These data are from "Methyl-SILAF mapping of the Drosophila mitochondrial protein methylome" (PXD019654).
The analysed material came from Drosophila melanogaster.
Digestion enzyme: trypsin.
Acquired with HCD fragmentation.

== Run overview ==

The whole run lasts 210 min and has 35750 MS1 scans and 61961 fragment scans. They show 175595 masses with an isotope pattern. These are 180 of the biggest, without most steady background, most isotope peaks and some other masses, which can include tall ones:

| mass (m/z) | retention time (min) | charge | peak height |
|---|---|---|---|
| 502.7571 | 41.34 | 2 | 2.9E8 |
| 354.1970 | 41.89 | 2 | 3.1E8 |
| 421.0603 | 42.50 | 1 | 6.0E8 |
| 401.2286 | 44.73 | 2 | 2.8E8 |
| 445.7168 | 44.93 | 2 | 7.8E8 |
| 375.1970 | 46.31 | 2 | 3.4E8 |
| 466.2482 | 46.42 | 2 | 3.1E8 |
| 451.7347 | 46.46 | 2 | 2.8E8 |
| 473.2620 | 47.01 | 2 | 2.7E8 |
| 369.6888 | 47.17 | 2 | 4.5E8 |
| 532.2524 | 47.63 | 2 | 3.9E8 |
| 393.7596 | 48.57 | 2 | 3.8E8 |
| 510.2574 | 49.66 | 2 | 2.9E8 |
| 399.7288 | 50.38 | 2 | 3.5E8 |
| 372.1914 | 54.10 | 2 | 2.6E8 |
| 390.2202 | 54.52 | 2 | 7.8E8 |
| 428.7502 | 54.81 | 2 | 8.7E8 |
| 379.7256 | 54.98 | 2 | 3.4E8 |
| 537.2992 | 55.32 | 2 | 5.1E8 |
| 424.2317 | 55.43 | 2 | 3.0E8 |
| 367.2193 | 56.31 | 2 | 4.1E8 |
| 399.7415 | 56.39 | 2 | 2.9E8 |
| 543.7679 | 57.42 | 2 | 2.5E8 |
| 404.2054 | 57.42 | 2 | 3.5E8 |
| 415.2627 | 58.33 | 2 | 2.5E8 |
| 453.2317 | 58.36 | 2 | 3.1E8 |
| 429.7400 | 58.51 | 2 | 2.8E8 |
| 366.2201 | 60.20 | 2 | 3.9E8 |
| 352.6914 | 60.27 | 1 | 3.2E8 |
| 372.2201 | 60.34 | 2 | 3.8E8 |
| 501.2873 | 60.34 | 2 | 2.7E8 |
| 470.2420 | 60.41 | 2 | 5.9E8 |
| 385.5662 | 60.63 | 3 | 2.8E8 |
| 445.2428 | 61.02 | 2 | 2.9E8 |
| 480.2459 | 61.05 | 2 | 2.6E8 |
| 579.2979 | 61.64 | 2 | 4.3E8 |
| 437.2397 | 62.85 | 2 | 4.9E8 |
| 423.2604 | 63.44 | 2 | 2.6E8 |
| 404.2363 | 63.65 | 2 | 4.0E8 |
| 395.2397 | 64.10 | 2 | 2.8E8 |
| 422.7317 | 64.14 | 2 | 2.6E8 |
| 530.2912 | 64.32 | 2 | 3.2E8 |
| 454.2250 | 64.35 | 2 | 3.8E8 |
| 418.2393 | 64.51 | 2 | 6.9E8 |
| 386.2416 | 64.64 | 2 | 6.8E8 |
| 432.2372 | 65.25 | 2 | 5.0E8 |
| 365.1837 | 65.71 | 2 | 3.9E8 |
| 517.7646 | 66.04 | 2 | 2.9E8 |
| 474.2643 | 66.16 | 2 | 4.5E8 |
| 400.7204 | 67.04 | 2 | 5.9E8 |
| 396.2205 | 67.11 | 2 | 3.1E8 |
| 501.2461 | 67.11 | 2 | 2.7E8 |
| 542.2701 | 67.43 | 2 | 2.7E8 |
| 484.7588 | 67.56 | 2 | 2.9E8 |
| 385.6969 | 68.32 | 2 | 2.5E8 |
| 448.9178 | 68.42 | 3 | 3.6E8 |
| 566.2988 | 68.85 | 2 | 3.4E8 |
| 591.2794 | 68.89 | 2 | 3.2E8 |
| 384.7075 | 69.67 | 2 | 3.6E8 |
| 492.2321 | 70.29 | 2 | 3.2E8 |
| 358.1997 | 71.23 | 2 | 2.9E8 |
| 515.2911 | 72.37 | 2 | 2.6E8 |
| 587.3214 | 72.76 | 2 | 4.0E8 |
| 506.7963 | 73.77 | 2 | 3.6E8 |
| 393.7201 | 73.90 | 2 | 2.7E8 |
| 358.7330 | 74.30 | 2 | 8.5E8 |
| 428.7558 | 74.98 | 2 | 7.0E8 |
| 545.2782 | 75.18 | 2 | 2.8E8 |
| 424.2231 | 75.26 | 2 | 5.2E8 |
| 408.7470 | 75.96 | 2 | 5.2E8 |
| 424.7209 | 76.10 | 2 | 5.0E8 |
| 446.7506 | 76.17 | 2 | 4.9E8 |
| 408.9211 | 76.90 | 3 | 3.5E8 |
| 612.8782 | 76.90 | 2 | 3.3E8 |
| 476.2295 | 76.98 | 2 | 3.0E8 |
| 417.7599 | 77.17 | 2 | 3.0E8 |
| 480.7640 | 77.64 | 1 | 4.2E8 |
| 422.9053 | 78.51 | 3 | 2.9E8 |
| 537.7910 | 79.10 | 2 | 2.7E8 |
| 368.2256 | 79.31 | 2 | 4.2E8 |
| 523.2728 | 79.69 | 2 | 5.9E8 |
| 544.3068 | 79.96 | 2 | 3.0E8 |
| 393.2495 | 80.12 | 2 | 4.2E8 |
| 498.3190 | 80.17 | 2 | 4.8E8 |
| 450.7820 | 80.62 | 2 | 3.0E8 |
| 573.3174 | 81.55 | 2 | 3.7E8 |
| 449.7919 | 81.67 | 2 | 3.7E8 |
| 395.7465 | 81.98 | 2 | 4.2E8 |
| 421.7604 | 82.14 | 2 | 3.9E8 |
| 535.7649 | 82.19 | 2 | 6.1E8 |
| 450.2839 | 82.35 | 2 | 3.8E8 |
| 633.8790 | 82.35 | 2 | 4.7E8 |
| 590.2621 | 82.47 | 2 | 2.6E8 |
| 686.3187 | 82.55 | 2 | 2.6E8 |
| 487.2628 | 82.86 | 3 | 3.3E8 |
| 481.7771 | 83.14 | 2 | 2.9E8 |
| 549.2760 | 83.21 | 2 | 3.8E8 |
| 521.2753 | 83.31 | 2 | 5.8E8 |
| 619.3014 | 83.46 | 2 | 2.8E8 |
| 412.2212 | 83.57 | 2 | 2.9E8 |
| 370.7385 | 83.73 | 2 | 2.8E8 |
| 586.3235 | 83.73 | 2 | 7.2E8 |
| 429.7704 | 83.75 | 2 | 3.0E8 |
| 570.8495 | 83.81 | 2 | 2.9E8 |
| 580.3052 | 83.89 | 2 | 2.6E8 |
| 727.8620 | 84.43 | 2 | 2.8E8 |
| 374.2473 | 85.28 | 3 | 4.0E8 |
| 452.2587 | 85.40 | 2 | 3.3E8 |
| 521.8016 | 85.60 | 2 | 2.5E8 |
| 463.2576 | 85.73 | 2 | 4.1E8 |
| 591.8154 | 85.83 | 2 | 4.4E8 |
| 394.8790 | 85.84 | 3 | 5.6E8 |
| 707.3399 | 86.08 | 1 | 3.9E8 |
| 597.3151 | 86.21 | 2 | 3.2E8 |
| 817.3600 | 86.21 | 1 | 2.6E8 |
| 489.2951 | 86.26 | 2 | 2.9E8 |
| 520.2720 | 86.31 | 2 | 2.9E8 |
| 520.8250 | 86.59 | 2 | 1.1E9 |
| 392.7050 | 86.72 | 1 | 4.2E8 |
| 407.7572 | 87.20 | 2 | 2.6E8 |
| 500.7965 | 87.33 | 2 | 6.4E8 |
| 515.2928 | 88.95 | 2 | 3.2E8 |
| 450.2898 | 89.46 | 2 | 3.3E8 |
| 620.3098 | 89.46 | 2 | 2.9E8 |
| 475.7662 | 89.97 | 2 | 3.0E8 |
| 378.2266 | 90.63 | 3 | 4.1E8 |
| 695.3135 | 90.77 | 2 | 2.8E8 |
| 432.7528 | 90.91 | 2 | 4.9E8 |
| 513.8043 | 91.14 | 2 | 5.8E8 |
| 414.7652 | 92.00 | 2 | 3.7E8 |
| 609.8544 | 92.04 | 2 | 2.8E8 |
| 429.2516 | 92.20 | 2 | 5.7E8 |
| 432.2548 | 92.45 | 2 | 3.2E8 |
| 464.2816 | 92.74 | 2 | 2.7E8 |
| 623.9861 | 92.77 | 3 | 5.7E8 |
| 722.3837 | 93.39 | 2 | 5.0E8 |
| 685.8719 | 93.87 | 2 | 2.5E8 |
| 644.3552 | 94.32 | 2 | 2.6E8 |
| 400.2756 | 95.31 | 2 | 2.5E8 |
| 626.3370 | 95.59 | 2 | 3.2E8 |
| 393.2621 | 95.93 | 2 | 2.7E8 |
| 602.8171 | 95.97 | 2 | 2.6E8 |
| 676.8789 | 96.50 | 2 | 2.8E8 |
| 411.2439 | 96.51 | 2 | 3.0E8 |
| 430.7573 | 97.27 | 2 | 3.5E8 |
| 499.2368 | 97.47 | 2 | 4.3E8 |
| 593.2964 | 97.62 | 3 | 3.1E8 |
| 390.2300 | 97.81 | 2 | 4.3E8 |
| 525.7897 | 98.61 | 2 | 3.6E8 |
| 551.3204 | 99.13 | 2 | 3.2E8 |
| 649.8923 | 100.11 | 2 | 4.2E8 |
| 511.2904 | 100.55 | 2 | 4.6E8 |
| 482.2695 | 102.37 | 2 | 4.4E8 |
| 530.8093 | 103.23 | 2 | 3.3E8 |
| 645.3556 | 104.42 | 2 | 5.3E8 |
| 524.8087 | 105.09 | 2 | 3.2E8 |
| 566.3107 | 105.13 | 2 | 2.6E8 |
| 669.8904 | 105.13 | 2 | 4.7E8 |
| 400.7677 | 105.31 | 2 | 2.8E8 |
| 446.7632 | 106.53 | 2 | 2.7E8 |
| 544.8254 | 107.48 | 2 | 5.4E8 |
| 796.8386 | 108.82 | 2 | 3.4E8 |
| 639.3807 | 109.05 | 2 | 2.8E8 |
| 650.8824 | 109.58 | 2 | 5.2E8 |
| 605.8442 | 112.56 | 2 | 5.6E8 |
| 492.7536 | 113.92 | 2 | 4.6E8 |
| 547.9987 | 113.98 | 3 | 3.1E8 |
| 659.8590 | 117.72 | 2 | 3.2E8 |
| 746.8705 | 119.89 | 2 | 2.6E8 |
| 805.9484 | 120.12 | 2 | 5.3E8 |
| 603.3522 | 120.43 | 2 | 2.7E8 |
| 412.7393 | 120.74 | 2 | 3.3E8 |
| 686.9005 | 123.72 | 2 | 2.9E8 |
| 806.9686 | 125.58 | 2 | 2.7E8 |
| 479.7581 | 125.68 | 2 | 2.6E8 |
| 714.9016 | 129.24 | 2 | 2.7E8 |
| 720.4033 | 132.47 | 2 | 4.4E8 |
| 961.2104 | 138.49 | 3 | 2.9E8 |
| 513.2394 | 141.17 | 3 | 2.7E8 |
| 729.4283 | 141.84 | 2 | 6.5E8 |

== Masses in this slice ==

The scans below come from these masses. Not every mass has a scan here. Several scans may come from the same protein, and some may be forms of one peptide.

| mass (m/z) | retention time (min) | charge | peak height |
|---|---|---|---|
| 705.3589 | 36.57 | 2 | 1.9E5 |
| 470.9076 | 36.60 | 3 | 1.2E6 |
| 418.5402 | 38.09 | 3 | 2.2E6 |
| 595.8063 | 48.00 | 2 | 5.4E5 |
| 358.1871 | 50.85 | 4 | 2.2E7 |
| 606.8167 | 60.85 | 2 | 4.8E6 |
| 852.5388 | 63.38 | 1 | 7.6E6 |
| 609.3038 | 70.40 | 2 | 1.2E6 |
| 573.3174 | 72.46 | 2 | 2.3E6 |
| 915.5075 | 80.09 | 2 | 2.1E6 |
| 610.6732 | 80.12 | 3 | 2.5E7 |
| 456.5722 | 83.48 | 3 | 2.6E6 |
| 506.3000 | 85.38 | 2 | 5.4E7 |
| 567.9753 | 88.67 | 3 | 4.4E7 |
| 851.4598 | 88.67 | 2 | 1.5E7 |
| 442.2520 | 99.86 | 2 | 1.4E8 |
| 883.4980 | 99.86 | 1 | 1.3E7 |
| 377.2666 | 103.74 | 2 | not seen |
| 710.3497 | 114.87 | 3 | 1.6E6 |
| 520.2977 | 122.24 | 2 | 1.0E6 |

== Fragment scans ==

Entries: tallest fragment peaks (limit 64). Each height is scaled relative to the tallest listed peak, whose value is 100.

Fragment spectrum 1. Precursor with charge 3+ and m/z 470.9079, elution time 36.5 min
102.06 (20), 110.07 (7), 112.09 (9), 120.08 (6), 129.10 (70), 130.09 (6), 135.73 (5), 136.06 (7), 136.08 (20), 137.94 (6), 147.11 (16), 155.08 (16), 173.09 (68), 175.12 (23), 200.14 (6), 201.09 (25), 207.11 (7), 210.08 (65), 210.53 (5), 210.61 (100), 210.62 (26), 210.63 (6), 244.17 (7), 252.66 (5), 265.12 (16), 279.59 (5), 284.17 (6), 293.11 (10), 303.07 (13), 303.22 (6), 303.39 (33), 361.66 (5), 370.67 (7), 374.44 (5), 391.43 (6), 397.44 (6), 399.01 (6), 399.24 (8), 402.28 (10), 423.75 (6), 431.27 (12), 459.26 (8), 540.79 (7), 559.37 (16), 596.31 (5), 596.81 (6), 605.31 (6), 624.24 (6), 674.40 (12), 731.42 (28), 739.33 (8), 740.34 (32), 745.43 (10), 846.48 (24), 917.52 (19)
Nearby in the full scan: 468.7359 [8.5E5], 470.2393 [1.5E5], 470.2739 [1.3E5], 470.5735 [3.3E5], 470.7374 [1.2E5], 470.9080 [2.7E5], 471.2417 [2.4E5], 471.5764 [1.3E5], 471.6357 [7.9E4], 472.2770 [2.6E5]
Marked peaks: [(173.09, "a2"), (201.09, "b2"), (846.48, "y7"), (175.12, "y1"), (102.06, "Imm-E"), (136.08, "Imm-Y"), (917.52, "y8"), (559.37, "y4"), (431.27, "y3"), (674.40, "y5"), (745.43, "y6"), (112.09, "Imm-R-NH3"), (459.26, "y8++"), (540.79, "y9++"), (423.75, "y7++"), (596.81, "y10-H2O++ isotope"), (303.22, "y2"), (596.31, "y10-H2O++")]
Call: AEEYATADKQKR selected as M+1, 0.99

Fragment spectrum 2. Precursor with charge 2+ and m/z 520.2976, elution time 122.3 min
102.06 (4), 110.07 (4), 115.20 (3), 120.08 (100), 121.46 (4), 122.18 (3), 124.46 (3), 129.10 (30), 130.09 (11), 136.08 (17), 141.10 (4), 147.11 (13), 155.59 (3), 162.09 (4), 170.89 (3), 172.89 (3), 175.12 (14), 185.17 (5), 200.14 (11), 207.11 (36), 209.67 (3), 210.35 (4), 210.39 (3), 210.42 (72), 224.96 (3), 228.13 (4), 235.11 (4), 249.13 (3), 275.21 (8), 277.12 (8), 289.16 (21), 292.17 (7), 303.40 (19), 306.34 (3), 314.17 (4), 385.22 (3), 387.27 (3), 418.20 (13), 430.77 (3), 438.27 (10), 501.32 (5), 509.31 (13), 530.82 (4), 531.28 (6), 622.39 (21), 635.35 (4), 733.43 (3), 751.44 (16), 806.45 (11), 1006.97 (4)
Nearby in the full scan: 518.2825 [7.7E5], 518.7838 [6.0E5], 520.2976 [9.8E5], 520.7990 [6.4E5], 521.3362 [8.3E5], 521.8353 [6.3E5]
Marked peaks: [(120.08, "Imm-F"), (207.11, "int(AY-CO)"), (129.10, "y1-H2O"), (289.16, "b2"), (622.39, "y5"), (136.08, "Imm-Y"), (751.44, "y6"), (147.11, "y1"), (418.20, "b3"), (509.31, "y4"), (130.09, "y1-NH3"), (438.27, "y3"), (277.12, "int(FE)"), (275.21, "y2"), (292.17, "int(YK)"), (531.28, "b4"), (314.17, "int(ELA)"), (102.06, "Imm-E"), (235.11, "int(AY)"), (733.43, "y6-H2O"), (249.13, "int(FE-CO)")]
Call: [Formyl]-LFELAYKK, 0.85

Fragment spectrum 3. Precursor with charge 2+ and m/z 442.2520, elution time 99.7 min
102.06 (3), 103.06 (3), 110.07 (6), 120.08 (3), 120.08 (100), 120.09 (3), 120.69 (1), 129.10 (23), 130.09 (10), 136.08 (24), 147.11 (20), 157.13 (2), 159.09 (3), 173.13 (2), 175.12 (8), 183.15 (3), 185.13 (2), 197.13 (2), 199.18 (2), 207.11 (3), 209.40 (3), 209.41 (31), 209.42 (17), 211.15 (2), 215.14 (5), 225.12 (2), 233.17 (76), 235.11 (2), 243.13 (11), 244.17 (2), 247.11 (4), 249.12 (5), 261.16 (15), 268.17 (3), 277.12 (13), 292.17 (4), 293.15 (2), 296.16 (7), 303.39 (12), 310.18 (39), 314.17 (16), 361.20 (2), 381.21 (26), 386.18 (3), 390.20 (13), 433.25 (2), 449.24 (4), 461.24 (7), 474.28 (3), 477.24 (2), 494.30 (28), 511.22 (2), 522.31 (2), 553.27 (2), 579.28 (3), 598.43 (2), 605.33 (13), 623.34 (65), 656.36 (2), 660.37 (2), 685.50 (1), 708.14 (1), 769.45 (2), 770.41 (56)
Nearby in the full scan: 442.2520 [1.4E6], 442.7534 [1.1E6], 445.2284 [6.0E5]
Marked peaks: [(120.08, "Imm-F"), (233.17, "a2"), (623.34, "y5"), (770.41, "y6"), (310.18, "y2"), (494.30, "y4"), (381.21, "y3"), (136.08, "Imm-Y"), (129.10, "y1-H2O"), (147.11, "y1"), (314.17, "int(ELA)"), (261.16, "b2"), (277.12, "int(FE)"), (605.33, "y5-H2O"), (390.20, "b3"), (243.13, "int(EL)"), (130.09, "y1-NH3"), (461.24, "int(FELA)"), (296.16, "int(ELA-H2O)"), (215.14, "int(EL-CO)"), (249.12, "int(FE-CO)"), (292.17, "y2-H2O"), (207.11, "int(AY-CO)"), (102.06, "Imm-E"), (235.11, "int(AY)"), (185.13, "int(LA)"), (433.25, "precursor-H2O++"), (157.13, "int(LA-CO)"), (477.24, "int(ELAY)"), (225.12, "int(EL-H2O)"), (293.15, "y2-NH3")]
Call: LFELAYK, 0.99

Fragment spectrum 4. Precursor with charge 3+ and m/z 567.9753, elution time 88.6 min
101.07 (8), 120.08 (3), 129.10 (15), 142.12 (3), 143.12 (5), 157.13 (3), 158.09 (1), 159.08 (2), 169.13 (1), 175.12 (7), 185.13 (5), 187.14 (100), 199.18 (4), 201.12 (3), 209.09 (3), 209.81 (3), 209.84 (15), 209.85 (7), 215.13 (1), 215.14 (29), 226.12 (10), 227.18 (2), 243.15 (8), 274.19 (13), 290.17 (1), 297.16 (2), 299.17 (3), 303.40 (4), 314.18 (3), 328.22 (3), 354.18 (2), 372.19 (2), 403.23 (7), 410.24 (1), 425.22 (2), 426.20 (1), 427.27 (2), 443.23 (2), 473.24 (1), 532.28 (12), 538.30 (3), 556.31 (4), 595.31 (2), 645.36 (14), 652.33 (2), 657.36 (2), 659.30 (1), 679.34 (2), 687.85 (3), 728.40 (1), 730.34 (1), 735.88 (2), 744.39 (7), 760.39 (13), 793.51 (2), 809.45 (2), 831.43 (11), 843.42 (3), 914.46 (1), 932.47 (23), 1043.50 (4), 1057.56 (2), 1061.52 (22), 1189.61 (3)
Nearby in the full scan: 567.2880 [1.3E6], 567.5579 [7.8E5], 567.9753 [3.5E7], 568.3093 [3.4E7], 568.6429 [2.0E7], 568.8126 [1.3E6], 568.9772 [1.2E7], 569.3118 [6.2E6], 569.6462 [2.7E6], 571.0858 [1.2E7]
Marked peaks: [(187.14, "a2"), (215.14, "b2"), (932.47, "y8"), (1061.52, "y9"), (645.36, "y5"), (274.19, "y2"), (760.39, "y6"), (532.28, "y4"), (831.43, "y7"), (243.15, "int(NK)"), (403.23, "y3"), (744.39, "y13++"), (175.12, "y1"), (185.13, "int(LA)"), (199.18, "int(LL-CO)"), (1043.50, "y9-H2O"), (1189.61, "y10"), (687.85, "y12++"), (299.17, "int(LAN)"), (157.13, "int(LA-CO)"), (314.18, "int(ANK)"), (328.22, "b3"), (443.23, "int(ANKE)"), (227.18, "int(LL)"), (595.31, "y10++"), (652.33, "y11++"), (679.34, "y12-NH3++"), (354.18, "int(NKE-H2O)"), (372.19, "int(NKE)"), (735.88, "y13-NH3++"), (427.27, "int(LANK)"), (1057.56, "b10"), (158.09, "y1-NH3"), (473.24, "int(NKET)"), (914.46, "y8-H2O")]
Call: TLLANKETADLEEVR, 0.99

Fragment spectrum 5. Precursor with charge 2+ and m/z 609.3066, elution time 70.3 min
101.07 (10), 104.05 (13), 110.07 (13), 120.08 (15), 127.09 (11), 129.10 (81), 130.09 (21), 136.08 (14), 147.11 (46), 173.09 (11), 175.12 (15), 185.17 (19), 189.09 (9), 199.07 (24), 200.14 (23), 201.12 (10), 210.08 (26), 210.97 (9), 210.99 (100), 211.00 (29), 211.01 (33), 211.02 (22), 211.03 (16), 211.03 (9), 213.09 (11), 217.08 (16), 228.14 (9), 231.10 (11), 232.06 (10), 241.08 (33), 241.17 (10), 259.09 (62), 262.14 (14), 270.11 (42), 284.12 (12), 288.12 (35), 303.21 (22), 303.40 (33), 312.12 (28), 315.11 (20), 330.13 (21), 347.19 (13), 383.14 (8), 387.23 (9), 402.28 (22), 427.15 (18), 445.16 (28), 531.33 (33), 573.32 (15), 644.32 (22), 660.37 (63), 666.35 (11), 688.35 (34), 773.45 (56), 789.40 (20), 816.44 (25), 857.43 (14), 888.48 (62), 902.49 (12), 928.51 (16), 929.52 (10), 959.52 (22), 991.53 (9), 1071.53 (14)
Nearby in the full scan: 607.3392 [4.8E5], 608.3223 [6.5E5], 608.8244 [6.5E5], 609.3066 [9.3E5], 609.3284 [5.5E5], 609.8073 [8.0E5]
Marked peaks: [(129.10, "y1-H2O"), (660.37, "y5"), (259.09, "b2"), (888.48, "y7"), (773.45, "y6"), (147.11, "y1"), (270.11, "int(TAD-H2O)"), (288.12, "int(TAD)"), (531.33, "y4"), (241.08, "b2-H2O"), (445.16, "b4"), (312.12, "b3-H2O"), (303.21, "y2"), (959.52, "y8"), (402.28, "y3"), (330.13, "b3"), (130.09, "y1-NH3"), (427.15, "b4-H2O"), (231.10, "a2"), (387.23, "y6++")]
Call: [Formyl]-ETADLEEVRK, 0.75 or ET[Formyl]ADLEEVRK, 0.10
Localization is not certain.

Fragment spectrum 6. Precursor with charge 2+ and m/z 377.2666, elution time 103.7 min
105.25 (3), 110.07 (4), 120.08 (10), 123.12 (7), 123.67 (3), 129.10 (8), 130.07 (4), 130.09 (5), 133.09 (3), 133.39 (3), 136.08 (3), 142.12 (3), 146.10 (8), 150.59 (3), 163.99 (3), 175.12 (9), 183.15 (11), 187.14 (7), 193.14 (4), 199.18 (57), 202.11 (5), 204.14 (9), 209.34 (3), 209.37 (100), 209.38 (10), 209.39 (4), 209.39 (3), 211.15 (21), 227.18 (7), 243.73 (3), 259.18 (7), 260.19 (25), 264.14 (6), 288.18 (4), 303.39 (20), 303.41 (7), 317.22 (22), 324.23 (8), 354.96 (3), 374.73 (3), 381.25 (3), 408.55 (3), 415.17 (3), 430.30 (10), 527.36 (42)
Marked peaks: [(199.18, "a2"), (527.36, "y5"), (317.22, "y3"), (430.30, "y4"), (204.14, "y2"), (129.10, "y1-H2O"), (324.23, "b3"), (227.18, "b2"), (130.09, "y1-NH3"), (381.25, "int(PLLG)")]
Call: LIPLLGK, 0.55

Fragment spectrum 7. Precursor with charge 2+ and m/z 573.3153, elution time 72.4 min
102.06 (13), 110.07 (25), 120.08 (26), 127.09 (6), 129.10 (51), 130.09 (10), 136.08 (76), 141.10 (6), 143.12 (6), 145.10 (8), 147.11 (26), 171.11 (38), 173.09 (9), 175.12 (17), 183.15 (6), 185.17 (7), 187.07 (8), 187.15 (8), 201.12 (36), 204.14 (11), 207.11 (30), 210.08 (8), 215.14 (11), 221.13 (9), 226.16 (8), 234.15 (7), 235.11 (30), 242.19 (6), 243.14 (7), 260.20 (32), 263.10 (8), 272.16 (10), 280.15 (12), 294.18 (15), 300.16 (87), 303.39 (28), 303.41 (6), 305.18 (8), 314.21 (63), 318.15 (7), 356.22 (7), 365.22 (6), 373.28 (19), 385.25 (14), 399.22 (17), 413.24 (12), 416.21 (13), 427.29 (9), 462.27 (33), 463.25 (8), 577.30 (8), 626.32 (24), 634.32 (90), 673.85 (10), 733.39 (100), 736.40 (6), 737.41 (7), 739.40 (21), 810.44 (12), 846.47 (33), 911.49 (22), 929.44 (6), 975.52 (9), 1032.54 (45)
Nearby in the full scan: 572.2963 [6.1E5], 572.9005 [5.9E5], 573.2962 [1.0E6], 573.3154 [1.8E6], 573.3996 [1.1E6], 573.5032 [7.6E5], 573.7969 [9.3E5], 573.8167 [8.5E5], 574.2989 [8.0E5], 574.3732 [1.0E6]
Marked peaks: [(733.39, "y7"), (634.32, "y6"), (300.16, "b3"), (1032.54, "y10"), (171.11, "b2"), (846.47, "y8"), (462.27, "y4"), (399.22, "int(GEIV)"), (175.12, "y1"), (385.25, "a4"), (102.06, "Imm-E"), (280.15, "y5-H2O++"), (413.24, "b4"), (272.16, "a3"), (975.52, "y9"), (577.30, "y5"), (143.12, "a2")]
Call: IGEIVGDSTVR, 0.99
Likely interfering peptide: YATALYSAASK, 2+, precursor 573.30. Ions: y1 147.11, y2 234.15, b2 235.11, y3 305.18, y5 463.25, y6 626.32, y7 739.40, y8 810.44, y9 911.49

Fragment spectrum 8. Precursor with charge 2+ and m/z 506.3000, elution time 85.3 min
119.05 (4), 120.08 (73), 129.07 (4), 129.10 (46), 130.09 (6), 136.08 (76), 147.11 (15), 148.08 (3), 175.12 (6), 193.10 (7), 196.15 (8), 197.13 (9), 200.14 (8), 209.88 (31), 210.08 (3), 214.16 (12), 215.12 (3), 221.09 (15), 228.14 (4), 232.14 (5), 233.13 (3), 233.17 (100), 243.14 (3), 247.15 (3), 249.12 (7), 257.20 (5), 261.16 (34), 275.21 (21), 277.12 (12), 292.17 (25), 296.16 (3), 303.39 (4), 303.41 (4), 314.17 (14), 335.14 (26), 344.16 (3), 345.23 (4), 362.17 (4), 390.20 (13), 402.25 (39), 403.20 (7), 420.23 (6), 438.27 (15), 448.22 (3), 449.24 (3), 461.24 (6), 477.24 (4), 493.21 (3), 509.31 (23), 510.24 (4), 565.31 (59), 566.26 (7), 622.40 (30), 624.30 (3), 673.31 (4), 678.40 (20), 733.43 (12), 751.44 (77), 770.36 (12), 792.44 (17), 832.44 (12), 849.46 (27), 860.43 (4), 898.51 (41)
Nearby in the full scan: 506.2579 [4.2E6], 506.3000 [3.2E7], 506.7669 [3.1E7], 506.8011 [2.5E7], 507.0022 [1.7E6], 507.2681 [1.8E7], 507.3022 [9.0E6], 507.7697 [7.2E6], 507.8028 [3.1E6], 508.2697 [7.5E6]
Compared with scan 2, this peptide measures about 28.00 Da lighter. The peaks in common include scan 2's y1, y2, y3, y4, y5 and y6. Shifted by that mass: scan 2's b2 to 261.16, b3 to 390.20.
Marked peaks: [(233.17, "a2"), (751.44, "y6"), (136.08, "Imm-Y"), (120.08, "Imm-F"), (129.10, "y1-H2O"), (898.51, "y7"), (261.16, "b2"), (622.40, "y5"), (292.17, "int(YK)"), (509.31, "y4"), (275.21, "y2"), (438.27, "y3"), (147.11, "y1"), (314.17, "int(ELA)"), (390.20, "b3"), (733.43, "y6-H2O"), (277.12, "int(FE)"), (249.12, "int(FE-CO)"), (130.09, "y1-NH3"), (461.24, "int(FELA)"), (257.20, "y2-H2O"), (477.24, "int(ELAY)"), (296.16, "int(ELA-H2O)"), (243.14, "int(EL)")]
Call: LFELAYKK, 0.99
Likely interfering peptide: YGNLYGLGR, 2+, precursor 506.77. Ions: y1 175.12, b2 221.09, y2 232.14, b3 335.14, y3 345.23, y4 402.25, b4 448.22, y5 565.31, y6 678.40, y7 792.44, y8 849.46

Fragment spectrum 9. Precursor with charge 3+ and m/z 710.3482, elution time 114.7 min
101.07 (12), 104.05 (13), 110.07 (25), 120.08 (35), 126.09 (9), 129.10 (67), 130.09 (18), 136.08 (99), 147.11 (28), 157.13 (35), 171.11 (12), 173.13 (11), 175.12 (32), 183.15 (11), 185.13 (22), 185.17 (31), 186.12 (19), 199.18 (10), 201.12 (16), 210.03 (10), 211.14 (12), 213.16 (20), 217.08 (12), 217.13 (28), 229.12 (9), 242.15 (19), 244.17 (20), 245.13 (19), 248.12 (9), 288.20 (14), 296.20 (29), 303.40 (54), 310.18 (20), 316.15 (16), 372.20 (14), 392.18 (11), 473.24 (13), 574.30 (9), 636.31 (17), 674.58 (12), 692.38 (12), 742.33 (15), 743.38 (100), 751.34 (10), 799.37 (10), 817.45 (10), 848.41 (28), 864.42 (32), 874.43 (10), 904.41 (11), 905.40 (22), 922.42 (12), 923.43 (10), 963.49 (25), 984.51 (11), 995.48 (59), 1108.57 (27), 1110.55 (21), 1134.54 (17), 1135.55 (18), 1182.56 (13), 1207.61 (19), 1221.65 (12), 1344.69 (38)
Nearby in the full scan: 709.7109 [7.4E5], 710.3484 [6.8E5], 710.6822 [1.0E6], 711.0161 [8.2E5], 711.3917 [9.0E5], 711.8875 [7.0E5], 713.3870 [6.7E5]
Marked peaks: [(136.08, "Imm-Y"), (129.10, "y1-H2O"), (120.08, "Imm-F"), (864.42, "y6"), (147.11, "y1"), (110.07, "Imm-H"), (963.49, "y7"), (905.40, "b7-NH3"), (1110.55, "y8"), (310.18, "y2"), (1207.61, "y9"), (130.09, "y1-NH3"), (636.31, "y4"), (742.33, "b6-NH3"), (473.24, "y3"), (101.07, "a1"), (922.42, "b7"), (392.18, "int(LDY)"), (904.41, "b7-H2O"), (751.34, "y5"), (248.12, "b2-H2O")]
Call: QHIHENYPFVLDYYYK, 0.99

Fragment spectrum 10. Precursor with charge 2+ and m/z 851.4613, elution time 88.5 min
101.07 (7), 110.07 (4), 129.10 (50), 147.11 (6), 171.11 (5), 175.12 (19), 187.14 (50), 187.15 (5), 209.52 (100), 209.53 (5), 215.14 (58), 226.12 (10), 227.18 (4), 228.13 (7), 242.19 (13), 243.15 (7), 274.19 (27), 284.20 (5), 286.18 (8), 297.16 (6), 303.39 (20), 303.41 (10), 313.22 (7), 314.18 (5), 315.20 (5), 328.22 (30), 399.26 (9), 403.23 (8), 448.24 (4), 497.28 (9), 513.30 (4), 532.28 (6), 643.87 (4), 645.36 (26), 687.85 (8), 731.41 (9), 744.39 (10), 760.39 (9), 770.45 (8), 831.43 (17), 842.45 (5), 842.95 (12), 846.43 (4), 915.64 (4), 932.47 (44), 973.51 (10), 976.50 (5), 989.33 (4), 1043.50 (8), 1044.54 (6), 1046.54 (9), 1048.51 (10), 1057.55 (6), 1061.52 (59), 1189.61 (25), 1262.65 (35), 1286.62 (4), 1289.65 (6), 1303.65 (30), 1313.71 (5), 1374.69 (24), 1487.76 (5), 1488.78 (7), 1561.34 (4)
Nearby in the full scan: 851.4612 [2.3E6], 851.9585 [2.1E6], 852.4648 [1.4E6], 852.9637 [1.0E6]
The same neutral mass as scan 4, at another charge and at about the same time. Shared peaks include scan 4's y5, y6, y7, y8, y9, y10, y12++ and y13++.
Marked peaks: [(1061.52, "y9"), (215.14, "b2"), (187.14, "a2"), (932.47, "y8"), (328.22, "b3"), (1303.65, "y11"), (274.19, "y2"), (645.36, "y5"), (1189.61, "y10"), (1374.69, "y12"), (175.12, "y1"), (831.43, "y7"), (842.95, "precursor-NH3++"), (744.39, "y13++"), (760.39, "y6"), (399.26, "b4"), (403.23, "y3"), (770.45, "b7"), (1043.50, "y9-H2O"), (687.85, "y12++"), (243.15, "int(NK)"), (532.28, "y4"), (1057.55, "b10"), (842.45, "precursor-H2O++"), (314.18, "int(ANK)"), (1286.62, "y11-NH3"), (227.18, "int(LL)"), (513.30, "b5")]
Call: TLLANKETADLEEVR, 0.99

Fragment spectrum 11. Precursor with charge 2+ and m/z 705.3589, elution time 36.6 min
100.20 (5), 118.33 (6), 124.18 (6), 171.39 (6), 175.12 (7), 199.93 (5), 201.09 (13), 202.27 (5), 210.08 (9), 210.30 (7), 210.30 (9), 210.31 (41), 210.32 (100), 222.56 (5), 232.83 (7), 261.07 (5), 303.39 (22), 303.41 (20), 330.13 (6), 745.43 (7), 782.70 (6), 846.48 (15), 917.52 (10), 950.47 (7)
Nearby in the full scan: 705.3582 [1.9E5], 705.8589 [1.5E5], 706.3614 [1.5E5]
Marked peaks: [(846.48, "y7"), (201.09, "b2"), (917.52, "y8"), (175.12, "y1"), (745.43, "y6"), (330.13, "b3")]
Call: AEEYATADKQKR, 0.99

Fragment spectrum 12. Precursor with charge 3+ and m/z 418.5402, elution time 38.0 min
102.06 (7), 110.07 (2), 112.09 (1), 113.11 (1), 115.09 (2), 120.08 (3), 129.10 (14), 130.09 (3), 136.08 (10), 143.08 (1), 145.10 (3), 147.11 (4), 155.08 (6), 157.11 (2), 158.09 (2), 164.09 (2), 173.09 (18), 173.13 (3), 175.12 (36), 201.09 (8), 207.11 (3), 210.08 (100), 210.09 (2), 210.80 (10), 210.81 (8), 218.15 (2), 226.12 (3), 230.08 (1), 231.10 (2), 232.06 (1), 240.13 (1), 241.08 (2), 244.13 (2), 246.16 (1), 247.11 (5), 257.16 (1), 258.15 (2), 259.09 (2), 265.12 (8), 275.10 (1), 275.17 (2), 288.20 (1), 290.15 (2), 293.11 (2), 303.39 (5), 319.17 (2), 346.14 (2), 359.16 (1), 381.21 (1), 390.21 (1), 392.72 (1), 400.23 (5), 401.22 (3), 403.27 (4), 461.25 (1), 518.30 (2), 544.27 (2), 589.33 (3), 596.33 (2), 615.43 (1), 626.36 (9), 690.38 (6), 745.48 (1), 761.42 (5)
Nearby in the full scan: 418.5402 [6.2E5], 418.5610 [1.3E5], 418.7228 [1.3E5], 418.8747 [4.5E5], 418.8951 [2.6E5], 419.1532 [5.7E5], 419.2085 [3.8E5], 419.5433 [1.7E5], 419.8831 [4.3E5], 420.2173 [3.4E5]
Against scan 11, the neutral mass is about 156.10 Da lighter. Shared peaks include scan 11's b2. Shifted by that mass: scan 11's y6 to 589.33 (y5 here), y7 to 690.38 (y6 here), y8 to 761.42 (y7 here).
Marked peaks: [(173.09, "a2"), (129.10, "y1-H2O"), (136.08, "Imm-Y"), (201.09, "b2"), (102.06, "Imm-E"), (690.38, "y6"), (761.42, "y7"), (147.11, "y1"), (403.27, "y3"), (130.09, "y1-NH3"), (589.33, "y5"), (518.30, "y4"), (258.15, "y2-NH3"), (275.17, "y2"), (381.21, "y7++"), (257.16, "y2-H2O")]
Call: AEEYATADKQK, 0.99

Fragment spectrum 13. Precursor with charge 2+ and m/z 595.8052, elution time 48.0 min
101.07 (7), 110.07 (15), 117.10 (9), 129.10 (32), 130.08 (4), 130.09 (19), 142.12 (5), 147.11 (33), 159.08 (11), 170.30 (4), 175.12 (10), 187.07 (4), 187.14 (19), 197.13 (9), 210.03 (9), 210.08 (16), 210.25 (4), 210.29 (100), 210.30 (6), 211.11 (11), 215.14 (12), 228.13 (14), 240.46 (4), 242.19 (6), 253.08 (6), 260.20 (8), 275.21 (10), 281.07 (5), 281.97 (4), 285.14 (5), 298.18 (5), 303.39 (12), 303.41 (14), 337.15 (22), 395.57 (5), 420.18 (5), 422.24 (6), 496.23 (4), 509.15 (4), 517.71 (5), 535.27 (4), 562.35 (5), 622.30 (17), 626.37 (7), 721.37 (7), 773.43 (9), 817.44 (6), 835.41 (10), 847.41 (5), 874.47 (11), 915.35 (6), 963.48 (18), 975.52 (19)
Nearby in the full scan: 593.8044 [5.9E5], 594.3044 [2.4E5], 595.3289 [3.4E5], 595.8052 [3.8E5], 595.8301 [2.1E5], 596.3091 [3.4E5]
Marked peaks: [(963.48, "y8"), (622.30, "y5"), (228.13, "b2"), (211.11, "b2-NH3"), (175.12, "y1"), (835.41, "y7"), (721.37, "y6"), (101.07, "Imm-Q"), (535.27, "y4")]
Call: VQQNVSTMQR, 0.99

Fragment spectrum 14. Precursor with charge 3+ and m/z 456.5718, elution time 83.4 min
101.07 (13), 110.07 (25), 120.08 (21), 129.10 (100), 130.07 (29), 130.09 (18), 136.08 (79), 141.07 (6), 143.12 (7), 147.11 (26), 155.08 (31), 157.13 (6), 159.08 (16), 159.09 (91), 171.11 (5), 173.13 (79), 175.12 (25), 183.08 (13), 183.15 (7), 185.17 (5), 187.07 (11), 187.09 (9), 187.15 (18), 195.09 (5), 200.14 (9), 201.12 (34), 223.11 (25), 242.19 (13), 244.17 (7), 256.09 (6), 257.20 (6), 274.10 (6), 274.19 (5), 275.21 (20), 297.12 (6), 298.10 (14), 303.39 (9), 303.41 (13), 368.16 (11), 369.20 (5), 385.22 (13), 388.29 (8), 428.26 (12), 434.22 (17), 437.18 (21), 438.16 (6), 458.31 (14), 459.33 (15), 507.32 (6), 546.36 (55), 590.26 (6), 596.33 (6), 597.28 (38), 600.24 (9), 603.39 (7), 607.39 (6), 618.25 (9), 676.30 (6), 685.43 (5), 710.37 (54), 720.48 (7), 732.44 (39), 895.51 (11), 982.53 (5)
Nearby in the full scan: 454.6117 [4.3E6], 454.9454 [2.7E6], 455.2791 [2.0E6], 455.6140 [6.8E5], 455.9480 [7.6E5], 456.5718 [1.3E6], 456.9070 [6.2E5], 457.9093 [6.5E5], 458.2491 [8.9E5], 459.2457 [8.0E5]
Marked peaks: [(129.10, "y1-H2O"), (159.09, "Imm-W"), (136.08, "Imm-Y"), (546.36, "y5"), (732.44, "y6"), (147.11, "y1"), (275.21, "y2"), (130.09, "y1-NH3"), (459.33, "y4"), (298.10, "b3-NH3"), (183.08, "b2-NH3"), (101.07, "a1"), (368.16, "b4-H2O"), (895.51, "y7"), (618.25, "b6-H2O"), (388.29, "y3"), (274.10, "int(DAS)"), (257.20, "y2-H2O"), (297.12, "b3-H2O"), (256.09, "int(DAS-H2O)"), (982.53, "y8")]
Call: QADASYWSALKK, 0.99

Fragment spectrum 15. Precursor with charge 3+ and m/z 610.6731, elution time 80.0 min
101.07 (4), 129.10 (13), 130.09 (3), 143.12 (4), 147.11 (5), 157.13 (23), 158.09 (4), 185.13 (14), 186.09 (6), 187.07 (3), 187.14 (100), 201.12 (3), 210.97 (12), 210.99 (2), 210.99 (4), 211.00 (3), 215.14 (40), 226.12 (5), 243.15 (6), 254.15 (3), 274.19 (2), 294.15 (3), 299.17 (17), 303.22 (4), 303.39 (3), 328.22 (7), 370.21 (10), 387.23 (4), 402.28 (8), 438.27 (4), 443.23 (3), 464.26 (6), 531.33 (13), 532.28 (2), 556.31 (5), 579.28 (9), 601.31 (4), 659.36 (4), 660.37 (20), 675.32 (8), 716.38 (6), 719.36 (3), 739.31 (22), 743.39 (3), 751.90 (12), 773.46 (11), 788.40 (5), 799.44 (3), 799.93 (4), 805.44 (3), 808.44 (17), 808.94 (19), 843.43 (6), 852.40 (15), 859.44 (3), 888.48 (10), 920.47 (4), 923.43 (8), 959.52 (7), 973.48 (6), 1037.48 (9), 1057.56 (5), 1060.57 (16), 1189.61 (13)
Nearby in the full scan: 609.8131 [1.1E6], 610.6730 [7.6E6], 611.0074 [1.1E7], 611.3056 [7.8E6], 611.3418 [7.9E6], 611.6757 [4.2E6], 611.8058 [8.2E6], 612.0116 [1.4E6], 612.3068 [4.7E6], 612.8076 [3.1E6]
Compared with scan 10, this peptide measures about 128.09 Da heavier. The peaks in common include scan 10's b2, b3 and b10. Shifted by that mass: scan 10's y1 to 303.22 (y2 here), y2 to 402.28 (y3 here), y3 to 531.33 (y4 here), y4 to 660.37 (y5 here), y5 to 773.46 (y6 here).
Marked peaks: [(187.14, "a2"), (215.14, "b2"), (157.13, "int(LA-CO)"), (660.37, "y5"), (808.94, "y14++ isotope"), (808.44, "y14++"), (299.17, "int(LAN)"), (1060.57, "y9"), (185.13, "int(LA)"), (129.10, "y1-H2O"), (1189.61, "y10"), (531.33, "y4"), (751.90, "y13++"), (773.46, "y6"), (888.48, "y7"), (402.28, "y3"), (959.52, "y8"), (328.22, "b3"), (186.09, "int(AN)"), (243.15, "int(NK)"), (716.38, "y12++"), (147.11, "y1"), (1057.56, "b10"), (387.23, "y6++"), (158.09, "int(AN-CO)"), (659.36, "y11++"), (303.22, "y2"), (799.93, "y14-NH3++"), (743.39, "y13-NH3++"), (799.44, "y14-H2O++"), (443.23, "int(ANKE)"), (187.07, "int(AD)"), (130.09, "y1-NH3")]
Call: TLLANKETADLEEVRK, 0.99

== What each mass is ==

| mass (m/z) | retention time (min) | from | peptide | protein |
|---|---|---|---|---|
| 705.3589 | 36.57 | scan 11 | AEEYATADKQKR | Hsc70-5 |
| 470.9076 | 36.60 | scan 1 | AEEYATADKQKR selected as M+1 | Hsc70-5 |
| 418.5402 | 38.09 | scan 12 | AEEYATADKQK | Hsc70-5 |
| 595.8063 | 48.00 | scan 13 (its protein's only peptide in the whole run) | VQQNVSTMQR | Syx7 (rests on one peptide) |
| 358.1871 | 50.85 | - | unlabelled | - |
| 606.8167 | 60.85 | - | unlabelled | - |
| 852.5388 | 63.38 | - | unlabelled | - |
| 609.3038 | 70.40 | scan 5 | [Formyl]-ETADLEEVRK (site uncertain) | Hsc70-5 |
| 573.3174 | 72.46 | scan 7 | IGEIVGDSTVR | GH19557p (B7YZZ0) |
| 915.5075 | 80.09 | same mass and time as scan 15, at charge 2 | TLLANKETADLEEVRK | Hsc70-5 |
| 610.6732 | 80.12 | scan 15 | TLLANKETADLEEVRK | Hsc70-5 |
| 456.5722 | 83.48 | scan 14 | QADASYWSALKK | GH19557p (B7YZZ0) |
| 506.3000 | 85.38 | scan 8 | LFELAYKK | Hsc70-5 |
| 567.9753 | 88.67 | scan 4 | TLLANKETADLEEVR | Hsc70-5 |
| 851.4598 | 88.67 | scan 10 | TLLANKETADLEEVR | Hsc70-5 |
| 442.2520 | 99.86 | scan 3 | LFELAYK | Hsc70-5 |
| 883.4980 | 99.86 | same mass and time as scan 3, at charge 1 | LFELAYK | Hsc70-5 |
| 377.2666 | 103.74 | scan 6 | LIPLLGK (uncertain) | CG14683, if the peptide is right |
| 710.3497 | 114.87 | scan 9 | QHIHENYPFVLDYYYK | GH19557p (B7YZZ0) |
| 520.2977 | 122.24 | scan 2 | [Formyl]-LFELAYKK | Hsc70-5 |

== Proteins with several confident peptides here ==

- Scans 1, 2, 3, 4, 5, 8, 10, 11, 12 and 15: 7 peptides of Heat shock 70 kDa protein cognate 5 (Hsc70-5, P29845). These scans cover residues 565-576, 620-635 and 647-654 of its 686 residues.
- Scans 7, 9 and 14: 3 peptides of GH19557p (Dmel\CG42371, B7YZZ0). These scans cover residues 47-85 of its 87 residues.